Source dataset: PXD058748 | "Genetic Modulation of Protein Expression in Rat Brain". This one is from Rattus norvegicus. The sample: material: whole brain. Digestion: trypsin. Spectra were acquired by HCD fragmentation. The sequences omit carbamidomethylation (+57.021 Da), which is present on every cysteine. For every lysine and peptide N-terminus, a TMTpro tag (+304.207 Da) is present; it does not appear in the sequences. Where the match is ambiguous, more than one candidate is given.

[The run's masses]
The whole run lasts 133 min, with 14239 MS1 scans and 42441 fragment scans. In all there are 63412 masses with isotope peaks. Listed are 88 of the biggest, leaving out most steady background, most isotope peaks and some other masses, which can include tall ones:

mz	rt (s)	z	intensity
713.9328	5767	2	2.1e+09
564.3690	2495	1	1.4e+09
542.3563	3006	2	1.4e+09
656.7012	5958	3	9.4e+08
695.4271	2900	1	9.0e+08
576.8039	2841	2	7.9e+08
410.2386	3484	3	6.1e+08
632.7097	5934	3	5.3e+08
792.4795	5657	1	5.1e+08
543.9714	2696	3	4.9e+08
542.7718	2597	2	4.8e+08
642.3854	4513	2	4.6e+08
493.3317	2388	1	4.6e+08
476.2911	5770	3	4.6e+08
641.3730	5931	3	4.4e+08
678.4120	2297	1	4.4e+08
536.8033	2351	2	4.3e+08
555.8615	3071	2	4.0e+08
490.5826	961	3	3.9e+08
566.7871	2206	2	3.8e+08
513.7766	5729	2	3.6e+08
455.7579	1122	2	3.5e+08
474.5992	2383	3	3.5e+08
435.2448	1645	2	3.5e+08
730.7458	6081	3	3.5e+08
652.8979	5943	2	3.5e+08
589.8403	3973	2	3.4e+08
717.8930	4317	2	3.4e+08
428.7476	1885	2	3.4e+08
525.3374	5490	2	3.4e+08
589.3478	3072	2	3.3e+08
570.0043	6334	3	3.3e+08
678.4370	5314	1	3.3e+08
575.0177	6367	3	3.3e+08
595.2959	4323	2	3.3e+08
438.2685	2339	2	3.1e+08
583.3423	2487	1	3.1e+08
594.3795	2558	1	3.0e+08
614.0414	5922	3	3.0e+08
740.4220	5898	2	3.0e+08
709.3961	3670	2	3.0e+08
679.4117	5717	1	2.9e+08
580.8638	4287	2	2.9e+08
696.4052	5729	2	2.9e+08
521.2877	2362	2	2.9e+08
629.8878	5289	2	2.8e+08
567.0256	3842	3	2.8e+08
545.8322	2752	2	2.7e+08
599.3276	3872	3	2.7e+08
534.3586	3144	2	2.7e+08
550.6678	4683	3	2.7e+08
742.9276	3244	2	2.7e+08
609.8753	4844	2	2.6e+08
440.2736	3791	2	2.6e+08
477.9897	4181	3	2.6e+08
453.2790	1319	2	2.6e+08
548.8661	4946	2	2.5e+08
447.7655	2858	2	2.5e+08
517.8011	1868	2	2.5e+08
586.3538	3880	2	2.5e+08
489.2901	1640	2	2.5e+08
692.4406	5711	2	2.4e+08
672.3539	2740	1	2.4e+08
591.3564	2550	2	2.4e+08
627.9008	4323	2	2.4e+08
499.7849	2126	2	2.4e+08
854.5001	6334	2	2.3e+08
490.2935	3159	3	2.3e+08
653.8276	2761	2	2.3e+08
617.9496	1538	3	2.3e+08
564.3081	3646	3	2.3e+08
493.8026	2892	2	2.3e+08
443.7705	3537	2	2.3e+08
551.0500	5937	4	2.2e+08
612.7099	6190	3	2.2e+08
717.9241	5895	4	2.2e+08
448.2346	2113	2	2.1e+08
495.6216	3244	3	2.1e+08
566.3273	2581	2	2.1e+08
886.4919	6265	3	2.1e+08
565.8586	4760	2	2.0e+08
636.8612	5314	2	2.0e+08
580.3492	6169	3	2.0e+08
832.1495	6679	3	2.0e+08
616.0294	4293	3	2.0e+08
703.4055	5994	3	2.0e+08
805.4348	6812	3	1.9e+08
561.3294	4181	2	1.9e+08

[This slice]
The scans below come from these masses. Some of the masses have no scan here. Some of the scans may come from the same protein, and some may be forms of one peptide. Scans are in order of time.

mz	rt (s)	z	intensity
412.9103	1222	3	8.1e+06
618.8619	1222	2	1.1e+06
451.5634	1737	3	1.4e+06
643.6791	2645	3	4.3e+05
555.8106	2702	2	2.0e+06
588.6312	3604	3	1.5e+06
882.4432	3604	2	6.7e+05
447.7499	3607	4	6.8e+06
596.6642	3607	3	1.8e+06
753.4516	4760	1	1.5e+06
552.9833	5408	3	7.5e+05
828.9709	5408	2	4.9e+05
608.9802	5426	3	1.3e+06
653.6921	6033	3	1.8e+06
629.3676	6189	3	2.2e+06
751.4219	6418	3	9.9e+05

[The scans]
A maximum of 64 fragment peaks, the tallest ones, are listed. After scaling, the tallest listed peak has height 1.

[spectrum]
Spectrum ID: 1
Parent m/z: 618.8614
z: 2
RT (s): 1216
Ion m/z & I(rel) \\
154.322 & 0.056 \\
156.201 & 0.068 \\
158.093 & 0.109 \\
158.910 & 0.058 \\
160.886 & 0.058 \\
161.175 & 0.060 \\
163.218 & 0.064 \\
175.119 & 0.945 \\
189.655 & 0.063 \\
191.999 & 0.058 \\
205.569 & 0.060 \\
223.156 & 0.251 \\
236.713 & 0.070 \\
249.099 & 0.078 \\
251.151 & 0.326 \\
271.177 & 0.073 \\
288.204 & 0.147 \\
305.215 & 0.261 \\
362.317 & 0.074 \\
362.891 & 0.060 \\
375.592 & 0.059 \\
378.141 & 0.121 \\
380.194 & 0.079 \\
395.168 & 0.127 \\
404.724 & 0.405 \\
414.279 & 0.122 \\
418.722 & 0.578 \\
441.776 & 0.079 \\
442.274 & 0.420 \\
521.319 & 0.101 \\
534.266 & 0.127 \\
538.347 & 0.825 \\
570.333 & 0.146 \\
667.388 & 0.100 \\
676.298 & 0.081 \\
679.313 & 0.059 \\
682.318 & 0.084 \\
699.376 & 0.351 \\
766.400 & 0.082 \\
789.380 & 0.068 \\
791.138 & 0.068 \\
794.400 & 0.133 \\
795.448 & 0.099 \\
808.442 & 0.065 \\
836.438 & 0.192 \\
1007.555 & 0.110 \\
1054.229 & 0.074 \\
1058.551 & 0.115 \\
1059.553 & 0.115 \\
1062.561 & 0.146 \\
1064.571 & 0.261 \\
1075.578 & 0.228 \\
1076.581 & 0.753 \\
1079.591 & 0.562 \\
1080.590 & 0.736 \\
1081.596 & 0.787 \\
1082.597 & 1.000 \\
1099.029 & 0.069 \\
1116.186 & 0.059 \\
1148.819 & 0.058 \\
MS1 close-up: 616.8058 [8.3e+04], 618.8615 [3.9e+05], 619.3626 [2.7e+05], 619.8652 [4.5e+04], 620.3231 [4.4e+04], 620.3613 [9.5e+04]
Putative peptide: HQEHILR (high)
Ion assignments: y1-NH3 = 158.093 | y1 = 175.119 | y2-NH3 = 271.177 | y2 = 288.204 | tag ion = 305.215 | int EHI = 380.194 | int QEH = 395.168 | a1 = 414.279 | b4^2+ = 418.722 | b1 = 442.274 | y4-NH3 = 521.319 | y4 = 538.347 | b2 = 570.333 | y5 = 667.388 | b3 = 699.376 | y6 = 795.448 | a4 = 808.442 | b4 = 836.438

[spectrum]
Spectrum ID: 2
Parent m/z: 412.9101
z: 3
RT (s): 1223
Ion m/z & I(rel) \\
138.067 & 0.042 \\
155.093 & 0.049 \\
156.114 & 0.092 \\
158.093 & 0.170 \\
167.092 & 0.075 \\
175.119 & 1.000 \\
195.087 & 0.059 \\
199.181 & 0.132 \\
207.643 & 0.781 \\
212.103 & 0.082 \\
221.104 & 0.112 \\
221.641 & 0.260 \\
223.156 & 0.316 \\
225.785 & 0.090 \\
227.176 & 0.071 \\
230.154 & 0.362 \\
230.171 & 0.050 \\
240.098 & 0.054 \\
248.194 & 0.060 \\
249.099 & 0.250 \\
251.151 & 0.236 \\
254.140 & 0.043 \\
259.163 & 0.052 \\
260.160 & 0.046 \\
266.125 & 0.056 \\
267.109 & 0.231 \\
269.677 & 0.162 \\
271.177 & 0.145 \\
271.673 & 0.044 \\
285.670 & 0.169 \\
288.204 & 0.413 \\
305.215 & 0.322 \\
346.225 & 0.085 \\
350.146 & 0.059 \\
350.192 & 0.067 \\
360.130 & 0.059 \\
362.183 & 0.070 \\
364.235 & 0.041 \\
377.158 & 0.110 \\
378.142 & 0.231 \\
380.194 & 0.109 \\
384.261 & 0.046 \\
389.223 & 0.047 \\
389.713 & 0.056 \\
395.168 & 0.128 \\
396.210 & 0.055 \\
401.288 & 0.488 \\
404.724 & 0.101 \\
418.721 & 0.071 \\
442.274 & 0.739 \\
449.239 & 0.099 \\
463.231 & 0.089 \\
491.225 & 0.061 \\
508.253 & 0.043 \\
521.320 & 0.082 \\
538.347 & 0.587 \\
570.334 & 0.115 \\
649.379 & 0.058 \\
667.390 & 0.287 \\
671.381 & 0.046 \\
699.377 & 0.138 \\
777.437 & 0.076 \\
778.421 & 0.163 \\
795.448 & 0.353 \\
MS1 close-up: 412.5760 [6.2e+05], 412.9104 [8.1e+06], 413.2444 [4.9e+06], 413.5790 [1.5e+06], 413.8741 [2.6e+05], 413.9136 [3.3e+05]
The same neutral mass as scan 1, in a different charge state and at about the same time. The peaks in common include scan 1's b2, b3, b4^2+, y1, y2, y4, y5 and y6.
Putative peptide: HQEHILR (high)
Ion assignments: y1-NH3 = 158.093 | y1 = 175.119 | int IL-CO = 199.181 | b1^2+ = 221.641 | int HI-CO = 223.156 | int IL = 227.176 | int EH-H2O = 249.099 | int HI = 251.151 | int EH = 267.109 | y4^2+ = 269.677 | y2-NH3 = 271.177 | b2^2+ = 285.670 | y2 = 288.204 | tag ion = 305.215 | b3^2+ = 350.192 | int EHI-H2O = 362.183 | int HIL = 364.235 | int QEH-H2O = 377.158 | int EHI = 380.194 | y3-NH3 = 384.261 | y6-H2O^2+ = 389.223 | y6-NH3^2+ = 389.713 | int QEH = 395.168 | y3 = 401.288 | b4^2+ = 418.721 | b1 = 442.274 | int QEHI = 508.253 | y4-NH3 = 521.320 | y4 = 538.347 | b2 = 570.334 | y5-H2O = 649.379 | y5 = 667.390 | a3 = 671.381 | b3 = 699.377 | y6-H2O = 777.437 | y6-NH3 = 778.421 | y6 = 795.448

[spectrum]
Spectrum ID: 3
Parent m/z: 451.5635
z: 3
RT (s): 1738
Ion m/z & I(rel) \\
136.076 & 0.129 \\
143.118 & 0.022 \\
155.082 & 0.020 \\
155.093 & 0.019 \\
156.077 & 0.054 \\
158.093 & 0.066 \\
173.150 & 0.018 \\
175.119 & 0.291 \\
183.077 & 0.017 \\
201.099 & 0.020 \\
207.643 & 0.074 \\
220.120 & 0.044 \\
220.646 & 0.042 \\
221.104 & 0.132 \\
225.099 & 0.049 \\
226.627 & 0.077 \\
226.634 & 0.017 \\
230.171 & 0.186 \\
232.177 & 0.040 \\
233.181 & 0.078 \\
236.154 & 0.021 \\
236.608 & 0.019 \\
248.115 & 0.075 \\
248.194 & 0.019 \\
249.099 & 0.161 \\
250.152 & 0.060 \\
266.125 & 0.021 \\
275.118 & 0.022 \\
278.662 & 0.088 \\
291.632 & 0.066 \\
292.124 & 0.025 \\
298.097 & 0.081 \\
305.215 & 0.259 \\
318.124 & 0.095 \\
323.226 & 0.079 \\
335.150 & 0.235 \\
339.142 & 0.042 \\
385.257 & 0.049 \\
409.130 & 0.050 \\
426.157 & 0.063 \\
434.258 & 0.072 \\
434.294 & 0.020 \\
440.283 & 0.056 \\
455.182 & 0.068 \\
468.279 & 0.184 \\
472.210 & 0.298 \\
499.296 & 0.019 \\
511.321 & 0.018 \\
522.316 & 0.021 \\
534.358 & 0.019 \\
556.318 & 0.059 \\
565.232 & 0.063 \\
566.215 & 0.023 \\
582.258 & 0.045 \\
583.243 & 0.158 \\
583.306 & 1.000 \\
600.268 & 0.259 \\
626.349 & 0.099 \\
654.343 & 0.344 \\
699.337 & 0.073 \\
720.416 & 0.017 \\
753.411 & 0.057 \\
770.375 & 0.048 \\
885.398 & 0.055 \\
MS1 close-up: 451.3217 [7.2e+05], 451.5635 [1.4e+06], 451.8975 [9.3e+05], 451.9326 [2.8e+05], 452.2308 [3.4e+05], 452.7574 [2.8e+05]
Putative peptide: YDAVQHCR (high)
Ion assignments: imm. Y = 136.076 | y1-NH3 = 158.093 | y1 = 175.119 | y3^2+ = 236.608 | int QH = 266.125 | y4-NH3^2+ = 292.124 | int HC = 298.097 | tag ion = 305.215 | y2-NH3 = 318.124 | y2 = 335.150 | int QHC = 426.157 | a1 = 440.283 | y3-NH3 = 455.182 | b1 = 468.279 | y3 = 472.210 | y4-H2O = 582.258 | y4-NH3 = 583.243 | b2 = 583.306 | y4 = 600.268 | a3 = 626.349 | b3 = 654.343 | y5 = 699.337 | b4 = 753.411 | y6 = 770.375 | y7 = 885.398

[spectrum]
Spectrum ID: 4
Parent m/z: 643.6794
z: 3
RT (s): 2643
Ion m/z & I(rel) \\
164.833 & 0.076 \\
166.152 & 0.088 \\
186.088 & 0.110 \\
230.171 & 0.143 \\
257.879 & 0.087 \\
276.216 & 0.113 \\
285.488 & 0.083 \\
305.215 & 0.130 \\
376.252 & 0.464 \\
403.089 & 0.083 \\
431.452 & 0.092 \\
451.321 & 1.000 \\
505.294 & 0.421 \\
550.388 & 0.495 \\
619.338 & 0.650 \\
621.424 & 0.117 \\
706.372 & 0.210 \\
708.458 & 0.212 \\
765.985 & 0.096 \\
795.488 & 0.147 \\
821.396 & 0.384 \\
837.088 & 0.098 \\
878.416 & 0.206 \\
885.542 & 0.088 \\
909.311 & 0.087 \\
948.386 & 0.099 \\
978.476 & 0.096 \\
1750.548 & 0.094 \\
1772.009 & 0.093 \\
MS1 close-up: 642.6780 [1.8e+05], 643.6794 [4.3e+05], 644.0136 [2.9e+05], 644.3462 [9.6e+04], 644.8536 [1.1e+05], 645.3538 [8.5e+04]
Putative peptide: AENSDGQQSSAVK (high)
Ion assignments: int GQ = 186.088 | tag ion = 305.215 | b1 = 376.252 | y1 = 451.321 | b2 = 505.294 | y2 = 550.388 | b3 = 619.338 | y3 = 621.424 | b4 = 706.372 | y4 = 708.458 | y5 = 795.488 | b5 = 821.396 | b6 = 878.416

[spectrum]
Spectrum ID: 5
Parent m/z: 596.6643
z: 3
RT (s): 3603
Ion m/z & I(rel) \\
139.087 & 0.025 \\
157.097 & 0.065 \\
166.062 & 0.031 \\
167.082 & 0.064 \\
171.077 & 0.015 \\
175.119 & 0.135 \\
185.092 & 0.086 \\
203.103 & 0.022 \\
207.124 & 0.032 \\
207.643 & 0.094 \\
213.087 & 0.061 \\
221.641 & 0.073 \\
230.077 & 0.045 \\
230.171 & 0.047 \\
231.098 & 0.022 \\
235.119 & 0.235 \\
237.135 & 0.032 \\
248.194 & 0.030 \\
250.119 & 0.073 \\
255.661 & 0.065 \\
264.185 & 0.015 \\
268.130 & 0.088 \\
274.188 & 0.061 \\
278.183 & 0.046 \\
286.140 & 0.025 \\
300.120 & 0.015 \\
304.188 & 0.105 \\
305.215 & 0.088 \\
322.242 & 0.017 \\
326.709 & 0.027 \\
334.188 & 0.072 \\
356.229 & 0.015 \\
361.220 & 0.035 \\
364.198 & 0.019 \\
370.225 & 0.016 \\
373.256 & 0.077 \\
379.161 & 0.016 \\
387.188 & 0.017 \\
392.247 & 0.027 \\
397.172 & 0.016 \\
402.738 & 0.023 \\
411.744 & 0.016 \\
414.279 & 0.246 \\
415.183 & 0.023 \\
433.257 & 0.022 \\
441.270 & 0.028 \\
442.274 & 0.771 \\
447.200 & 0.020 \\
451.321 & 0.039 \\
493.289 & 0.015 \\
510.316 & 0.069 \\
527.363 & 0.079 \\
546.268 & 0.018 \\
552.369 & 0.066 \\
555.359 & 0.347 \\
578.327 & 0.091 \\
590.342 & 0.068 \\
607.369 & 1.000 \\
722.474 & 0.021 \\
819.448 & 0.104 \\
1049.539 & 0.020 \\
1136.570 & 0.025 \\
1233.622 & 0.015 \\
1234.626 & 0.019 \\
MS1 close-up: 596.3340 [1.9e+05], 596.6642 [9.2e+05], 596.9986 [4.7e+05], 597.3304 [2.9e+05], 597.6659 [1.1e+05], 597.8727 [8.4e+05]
Putative peptide: HLPSTEPDPHVVR (high)
Ion assignments: int PS-CO = 157.097 | int PS-H2O = 167.082 | y1 = 175.119 | int PS = 185.092 | int TE-CO = 203.103 | int PH-CO = 207.124 | int PD = 213.087 | b1^2+ = 221.641 | int TE = 231.098 | int PH = 235.119 | int HV = 237.135 | y4^2+ = 255.661 | int PST-H2O = 268.130 | y2 = 274.188 | b2^2+ = 278.183 | int PST = 286.140 | y5^2+ = 304.188 | tag ion = 305.215 | b3^2+ = 326.709 | int PHV = 334.188 | y3-NH3 = 356.229 | b4-H2O^2+ = 361.220 | b4^2+ = 370.225 | y3 = 373.256 | b5-H2O^2+ = 411.744 | a1 = 414.279 | int PSTE = 415.183 | int PHVV = 433.257 | b1 = 442.274 | int PDPH = 447.200 | y4-NH3 = 493.289 | y4 = 510.316 | a2 = 527.363 | int PDPHV = 546.268 | b2 = 555.359 | y5-NH3 = 590.342 | y5 = 607.369 | y7 = 819.448 | y9 = 1049.539 | y10 = 1136.570 | y11 = 1233.622 | y11 iso1 = 1234.626

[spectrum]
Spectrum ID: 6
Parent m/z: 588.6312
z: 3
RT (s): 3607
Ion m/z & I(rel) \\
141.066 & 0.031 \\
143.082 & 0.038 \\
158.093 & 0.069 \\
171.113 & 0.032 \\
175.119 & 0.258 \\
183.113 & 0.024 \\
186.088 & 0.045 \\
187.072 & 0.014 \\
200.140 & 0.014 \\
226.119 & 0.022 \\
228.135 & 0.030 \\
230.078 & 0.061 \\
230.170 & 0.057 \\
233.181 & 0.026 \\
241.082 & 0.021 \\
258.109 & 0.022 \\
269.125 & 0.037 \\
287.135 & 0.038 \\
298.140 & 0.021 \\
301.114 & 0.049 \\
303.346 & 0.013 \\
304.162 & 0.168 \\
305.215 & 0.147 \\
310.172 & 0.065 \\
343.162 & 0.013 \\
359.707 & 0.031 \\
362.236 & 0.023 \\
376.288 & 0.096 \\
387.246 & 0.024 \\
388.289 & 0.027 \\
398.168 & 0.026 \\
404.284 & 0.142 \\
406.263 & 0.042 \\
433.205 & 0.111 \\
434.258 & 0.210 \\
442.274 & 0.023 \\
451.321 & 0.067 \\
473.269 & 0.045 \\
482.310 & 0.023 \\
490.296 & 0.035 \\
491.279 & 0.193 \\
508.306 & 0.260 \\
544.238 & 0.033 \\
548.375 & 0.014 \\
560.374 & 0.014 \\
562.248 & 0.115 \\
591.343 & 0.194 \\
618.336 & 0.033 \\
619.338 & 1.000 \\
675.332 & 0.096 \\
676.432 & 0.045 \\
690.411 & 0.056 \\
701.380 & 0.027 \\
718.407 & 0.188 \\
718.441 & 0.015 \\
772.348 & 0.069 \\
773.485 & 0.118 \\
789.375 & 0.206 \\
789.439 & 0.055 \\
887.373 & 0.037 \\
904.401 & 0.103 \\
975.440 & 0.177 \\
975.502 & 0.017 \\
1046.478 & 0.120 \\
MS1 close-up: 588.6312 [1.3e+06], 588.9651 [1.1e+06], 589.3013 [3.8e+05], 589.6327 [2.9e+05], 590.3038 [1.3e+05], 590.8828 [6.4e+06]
Putative peptide: EGQVAADNLEEER (high)
Ion assignments: int AA = 143.082 | y1-NH3 = 158.093 | int VA = 171.113 | y1 = 175.119 | int GQ = 186.088 | int AD = 187.072 | int QV-CO = 200.140 | int QV = 228.135 | int DN = 230.078 | int AAD = 258.109 | y2-NH3 = 287.135 | int ADN = 301.114 | y2 = 304.162 | tag ion = 305.215 | int DNL = 343.162 | a1 = 406.263 | y3 = 433.205 | b1 = 434.258 | b2-H2O = 473.269 | b2 = 491.279 | y4-H2O = 544.238 | y4 = 562.248 | a3 = 591.343 | b3 = 619.338 | y5 = 675.332 | a4 = 690.411 | b4-NH3 = 701.380 | b4 = 718.407 | y6-NH3 = 772.348 | y6 = 789.375 | b5 = 789.439 | y7-NH3 = 887.373 | y7 = 904.401 | y8 = 975.440 | b7 = 975.502 | y9 = 1046.478

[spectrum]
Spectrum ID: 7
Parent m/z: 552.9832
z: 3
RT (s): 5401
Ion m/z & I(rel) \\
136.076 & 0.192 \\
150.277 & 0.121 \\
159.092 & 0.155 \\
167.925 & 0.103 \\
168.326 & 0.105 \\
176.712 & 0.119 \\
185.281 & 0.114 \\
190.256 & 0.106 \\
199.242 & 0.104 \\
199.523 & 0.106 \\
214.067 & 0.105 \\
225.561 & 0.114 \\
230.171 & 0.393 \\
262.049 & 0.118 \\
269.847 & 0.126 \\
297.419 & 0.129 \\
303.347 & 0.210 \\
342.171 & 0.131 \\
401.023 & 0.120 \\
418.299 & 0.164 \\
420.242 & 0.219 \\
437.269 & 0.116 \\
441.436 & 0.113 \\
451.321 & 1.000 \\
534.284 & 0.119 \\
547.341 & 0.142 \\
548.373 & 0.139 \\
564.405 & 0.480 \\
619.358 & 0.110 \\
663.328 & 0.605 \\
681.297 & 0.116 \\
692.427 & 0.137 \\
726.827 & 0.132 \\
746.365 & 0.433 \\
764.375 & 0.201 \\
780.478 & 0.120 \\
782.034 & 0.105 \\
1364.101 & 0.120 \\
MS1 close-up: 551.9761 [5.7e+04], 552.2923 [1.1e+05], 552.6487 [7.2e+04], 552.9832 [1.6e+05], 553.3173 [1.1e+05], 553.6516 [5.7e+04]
Putative peptide: DNETLSELK (fairly high)
Ion assignments: b1 = 420.242 | y1 = 451.321 | b2 = 534.284 | y2 = 564.405 | y8^2+ = 619.358 | b3 = 663.328 | b4-H2O = 746.365 | b4 = 764.375 | y4 = 780.478

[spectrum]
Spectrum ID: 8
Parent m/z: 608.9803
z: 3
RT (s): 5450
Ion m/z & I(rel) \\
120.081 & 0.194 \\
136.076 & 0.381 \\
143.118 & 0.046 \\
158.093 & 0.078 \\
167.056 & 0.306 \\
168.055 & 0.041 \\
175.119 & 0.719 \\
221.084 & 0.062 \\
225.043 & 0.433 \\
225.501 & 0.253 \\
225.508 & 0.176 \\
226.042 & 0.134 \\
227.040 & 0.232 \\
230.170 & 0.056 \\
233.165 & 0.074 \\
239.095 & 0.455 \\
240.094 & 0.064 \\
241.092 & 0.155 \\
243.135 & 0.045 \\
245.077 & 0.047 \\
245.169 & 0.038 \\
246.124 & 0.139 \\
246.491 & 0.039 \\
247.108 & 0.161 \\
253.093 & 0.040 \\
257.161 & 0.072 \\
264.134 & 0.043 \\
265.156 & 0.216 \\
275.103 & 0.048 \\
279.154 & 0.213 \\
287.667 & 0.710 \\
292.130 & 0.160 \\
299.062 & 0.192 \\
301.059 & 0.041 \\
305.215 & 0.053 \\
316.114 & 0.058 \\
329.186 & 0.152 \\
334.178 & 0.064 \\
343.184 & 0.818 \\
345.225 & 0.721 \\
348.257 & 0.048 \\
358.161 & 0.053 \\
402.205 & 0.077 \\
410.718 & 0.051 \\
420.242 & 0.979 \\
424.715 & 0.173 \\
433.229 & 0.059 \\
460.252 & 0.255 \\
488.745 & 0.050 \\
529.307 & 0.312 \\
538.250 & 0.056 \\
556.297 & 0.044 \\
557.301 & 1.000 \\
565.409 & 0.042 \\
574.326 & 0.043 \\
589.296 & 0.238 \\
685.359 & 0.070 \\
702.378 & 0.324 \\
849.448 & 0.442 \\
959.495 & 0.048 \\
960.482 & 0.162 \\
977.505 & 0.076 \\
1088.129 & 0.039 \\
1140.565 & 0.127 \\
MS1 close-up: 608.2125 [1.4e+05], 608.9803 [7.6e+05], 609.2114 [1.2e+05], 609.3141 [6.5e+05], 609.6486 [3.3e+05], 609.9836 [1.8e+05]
Putative peptide: DHQYQFLEDAVR (high)
Ion assignments: imm. F = 120.081 | imm. Y = 136.076 | y1-NH3 = 158.093 | y1 = 175.119 | int LE = 243.135 | int ED = 245.077 | y2-NH3 = 257.161 | int QY-CO = 264.134 | b2^2+ = 279.154 | int QY = 292.130 | tag ion = 305.215 | int EDA = 316.114 | b3-H2O^2+ = 334.178 | b3^2+ = 343.184 | y3 = 345.225 | int LED = 358.161 | b1 = 420.242 | b4^2+ = 424.715 | y4 = 460.252 | b5^2+ = 488.745 | a2 = 529.307 | b2 = 557.301 | y5 = 589.296 | b3 = 685.359 | y6 = 702.378 | y7 = 849.448 | y8-H2O = 959.495 | y8-NH3 = 960.482 | y8 = 977.505 | y9 = 1140.565

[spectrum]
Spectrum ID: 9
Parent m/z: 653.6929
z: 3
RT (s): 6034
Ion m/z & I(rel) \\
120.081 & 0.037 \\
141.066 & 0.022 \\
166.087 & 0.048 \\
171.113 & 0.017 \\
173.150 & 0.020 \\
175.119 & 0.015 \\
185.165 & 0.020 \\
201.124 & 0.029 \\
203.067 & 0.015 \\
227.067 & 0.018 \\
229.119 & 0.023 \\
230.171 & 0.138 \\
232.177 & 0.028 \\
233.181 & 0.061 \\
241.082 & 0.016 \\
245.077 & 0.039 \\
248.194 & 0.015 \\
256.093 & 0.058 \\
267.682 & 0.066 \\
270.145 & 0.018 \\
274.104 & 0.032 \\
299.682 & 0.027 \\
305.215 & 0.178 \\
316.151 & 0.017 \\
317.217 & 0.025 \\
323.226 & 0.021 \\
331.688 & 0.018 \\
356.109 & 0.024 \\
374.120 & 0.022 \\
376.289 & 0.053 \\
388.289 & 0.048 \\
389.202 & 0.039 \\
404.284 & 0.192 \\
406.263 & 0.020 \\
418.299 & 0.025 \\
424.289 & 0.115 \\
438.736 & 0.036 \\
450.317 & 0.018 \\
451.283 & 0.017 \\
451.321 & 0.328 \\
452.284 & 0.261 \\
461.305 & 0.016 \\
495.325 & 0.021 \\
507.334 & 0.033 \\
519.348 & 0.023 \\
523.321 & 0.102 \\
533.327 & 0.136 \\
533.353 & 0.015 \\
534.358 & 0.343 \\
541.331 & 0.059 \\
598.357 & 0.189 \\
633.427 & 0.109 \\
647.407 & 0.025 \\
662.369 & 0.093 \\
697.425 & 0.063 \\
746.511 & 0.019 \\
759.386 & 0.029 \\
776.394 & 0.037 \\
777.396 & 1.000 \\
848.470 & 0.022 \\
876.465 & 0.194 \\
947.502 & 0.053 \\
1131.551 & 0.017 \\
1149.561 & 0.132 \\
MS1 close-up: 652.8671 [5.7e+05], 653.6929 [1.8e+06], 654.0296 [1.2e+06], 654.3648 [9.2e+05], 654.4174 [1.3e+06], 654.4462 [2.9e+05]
Putative peptide: VEEDVASDLVM(+15.99)K (high)
Ion assignments: int VA = 171.113 | int DL-CO = 201.124 | int SD = 203.067 | int ED-H2O = 227.067 | int DL = 229.119 | int ED = 245.077 | int ASD-H2O = 256.093 | y2-CH4SO^2+ = 267.682 | int ASD = 274.104 | y2^2+ = 299.682 | tag ion = 305.215 | int SDL = 316.151 | int EED-H2O = 356.109 | int EED = 374.120 | a1 = 376.289 | b1 = 404.284 | y1 = 451.321 | b2 = 533.327 | y2-CH4SO = 534.358 | y2 = 598.357 | y3-CH4SO = 633.427 | b3 = 662.369 | y3 = 697.425 | y4-CH4SO = 746.511 | b4-H2O = 759.386 | b4 = 777.396 | a5 = 848.470 | b5 = 876.465 | b6 = 947.502 | b8-H2O = 1131.551 | b8 = 1149.561

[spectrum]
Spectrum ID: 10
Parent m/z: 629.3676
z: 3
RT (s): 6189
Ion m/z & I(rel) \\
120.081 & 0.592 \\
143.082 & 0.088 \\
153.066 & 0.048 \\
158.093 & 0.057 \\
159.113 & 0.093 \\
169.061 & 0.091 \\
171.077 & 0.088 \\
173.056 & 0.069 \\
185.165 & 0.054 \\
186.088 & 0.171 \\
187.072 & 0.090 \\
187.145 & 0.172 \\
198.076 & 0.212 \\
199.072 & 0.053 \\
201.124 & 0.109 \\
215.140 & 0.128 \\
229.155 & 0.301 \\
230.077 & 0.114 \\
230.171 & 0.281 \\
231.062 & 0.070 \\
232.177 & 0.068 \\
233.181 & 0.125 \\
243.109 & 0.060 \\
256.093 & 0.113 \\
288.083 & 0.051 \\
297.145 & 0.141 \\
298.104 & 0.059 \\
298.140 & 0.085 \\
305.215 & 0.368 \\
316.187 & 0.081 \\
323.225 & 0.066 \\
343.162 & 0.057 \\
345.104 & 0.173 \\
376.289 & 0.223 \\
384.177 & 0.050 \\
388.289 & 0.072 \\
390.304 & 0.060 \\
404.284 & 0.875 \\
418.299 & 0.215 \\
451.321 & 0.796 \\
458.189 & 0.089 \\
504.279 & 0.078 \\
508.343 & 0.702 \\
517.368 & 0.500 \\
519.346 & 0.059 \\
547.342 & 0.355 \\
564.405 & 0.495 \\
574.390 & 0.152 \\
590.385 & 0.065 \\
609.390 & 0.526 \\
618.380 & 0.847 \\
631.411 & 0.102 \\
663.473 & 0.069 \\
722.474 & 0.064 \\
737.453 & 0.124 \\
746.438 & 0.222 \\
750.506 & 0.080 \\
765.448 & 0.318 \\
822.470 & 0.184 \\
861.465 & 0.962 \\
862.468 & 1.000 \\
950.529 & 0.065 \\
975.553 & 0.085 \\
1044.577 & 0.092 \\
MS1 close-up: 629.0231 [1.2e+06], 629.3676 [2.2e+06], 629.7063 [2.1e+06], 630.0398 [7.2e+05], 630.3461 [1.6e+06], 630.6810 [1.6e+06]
Putative peptide: LEAFGQGESVLK (high)
Ion assignments: imm. F = 120.081 | int GQG = 243.109 | tag ion = 305.215 | a1 = 390.304 | b1 = 418.299 | y1 = 451.321 | a2 = 519.346 | b2 = 547.342 | y2 = 564.405 | a3 = 590.385 | b3 = 618.380 | y3 = 663.473 | a4 = 737.453 | y4 = 750.506 | b4 = 765.448 | b5 = 822.470 | b6 = 950.529

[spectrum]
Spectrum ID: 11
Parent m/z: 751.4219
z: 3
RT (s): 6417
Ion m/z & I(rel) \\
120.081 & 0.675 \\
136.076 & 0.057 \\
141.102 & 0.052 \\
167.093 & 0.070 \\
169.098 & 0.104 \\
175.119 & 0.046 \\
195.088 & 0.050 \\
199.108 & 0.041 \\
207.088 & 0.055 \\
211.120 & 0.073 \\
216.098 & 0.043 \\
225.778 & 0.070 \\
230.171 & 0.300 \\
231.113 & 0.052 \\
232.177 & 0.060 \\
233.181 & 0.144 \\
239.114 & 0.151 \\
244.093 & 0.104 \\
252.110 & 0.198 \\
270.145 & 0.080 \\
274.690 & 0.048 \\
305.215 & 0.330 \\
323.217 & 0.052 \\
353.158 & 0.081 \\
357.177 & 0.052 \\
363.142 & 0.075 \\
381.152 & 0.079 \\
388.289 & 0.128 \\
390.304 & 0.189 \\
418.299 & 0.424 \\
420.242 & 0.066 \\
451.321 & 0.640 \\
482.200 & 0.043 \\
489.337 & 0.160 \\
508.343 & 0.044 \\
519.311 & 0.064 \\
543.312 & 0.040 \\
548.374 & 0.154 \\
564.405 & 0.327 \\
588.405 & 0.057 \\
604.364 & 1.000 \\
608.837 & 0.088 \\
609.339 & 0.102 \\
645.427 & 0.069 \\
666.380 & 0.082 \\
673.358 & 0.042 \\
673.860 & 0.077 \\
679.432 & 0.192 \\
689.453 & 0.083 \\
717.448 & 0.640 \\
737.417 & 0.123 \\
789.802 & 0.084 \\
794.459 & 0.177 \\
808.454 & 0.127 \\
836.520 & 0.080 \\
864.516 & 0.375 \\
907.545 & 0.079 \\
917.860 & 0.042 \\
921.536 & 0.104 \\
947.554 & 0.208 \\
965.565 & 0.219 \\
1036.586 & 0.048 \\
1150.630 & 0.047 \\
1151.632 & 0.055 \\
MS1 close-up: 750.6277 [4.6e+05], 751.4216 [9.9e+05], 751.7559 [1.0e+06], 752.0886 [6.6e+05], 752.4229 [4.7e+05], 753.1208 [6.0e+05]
Putative peptide: IADLFTHNEIDDLK (high)
Ion assignments: imm. F = 120.081 | int TH-CO = 211.120 | int NE-CO = 216.098 | int TH = 239.114 | int NE = 244.093 | int HN = 252.110 | tag ion = 305.215 | int THN = 353.158 | int NEI = 357.177 | int HNE-H2O = 363.142 | int HNE = 381.152 | a1 = 390.304 | b1 = 418.299 | y1 = 451.321 | int THNE = 482.200 | b2 = 489.337 | y2 = 564.405 | b3 = 604.364 | b8^2+ = 608.837 | b8^2+ iso1 = 609.339 | b9^2+ = 673.358 | y3 = 679.432 | a4 = 689.453 | b4 = 717.448 | y4 = 794.459 | a5 = 836.520 | b5 = 864.516 | y5 = 907.545 | b6-H2O = 947.554 | b6 = 965.565 | y6 = 1036.586 | y7 = 1150.630 | y7 iso1 = 1151.632

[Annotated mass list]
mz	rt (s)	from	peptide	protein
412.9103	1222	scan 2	HQEHILR	Trim28
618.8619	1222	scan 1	HQEHILR	Trim28
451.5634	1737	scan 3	YDAVQHCR	Pcyt1a
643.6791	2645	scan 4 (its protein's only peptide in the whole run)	AENSDGQQSSAVK	Chchd6 (rests on one peptide)
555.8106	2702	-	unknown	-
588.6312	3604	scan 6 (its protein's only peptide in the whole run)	EGQVAADNLEEER	Map9 (rests on one peptide)
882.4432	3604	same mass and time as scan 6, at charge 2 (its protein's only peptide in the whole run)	EGQVAADNLEEER	Map9 (rests on one peptide)
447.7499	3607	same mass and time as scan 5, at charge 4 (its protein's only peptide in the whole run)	HLPSTEPDPHVVR	Hnrnpul1 (rests on one peptide)
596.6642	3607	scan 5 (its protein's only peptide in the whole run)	HLPSTEPDPHVVR	Hnrnpul1 (rests on one peptide)
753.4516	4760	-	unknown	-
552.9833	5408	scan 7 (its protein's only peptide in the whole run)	DNETLSELK	Tmod3 (rests on one peptide)
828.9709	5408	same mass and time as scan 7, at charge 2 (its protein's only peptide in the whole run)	DNETLSELK	Tmod3 (rests on one peptide)
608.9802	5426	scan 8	DHQYQFLEDAVR	Trim28
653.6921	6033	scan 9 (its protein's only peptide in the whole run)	VEEDVASDLVM(+15.99)K	Uggt1 (rests on one peptide)
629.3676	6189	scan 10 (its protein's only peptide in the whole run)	LEAFGQGESVLK	Msto1 (rests on one peptide)
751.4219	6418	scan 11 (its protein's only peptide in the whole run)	IADLFTHNEIDDLK	Sanbr (rests on one peptide)

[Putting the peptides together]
- Scans 1, 2 and 8: 2 peptides of Transcription intermediary factor 1-beta (Trim28, O08629). These scans cover residues 241-252 and 343-349 of its 835 residues.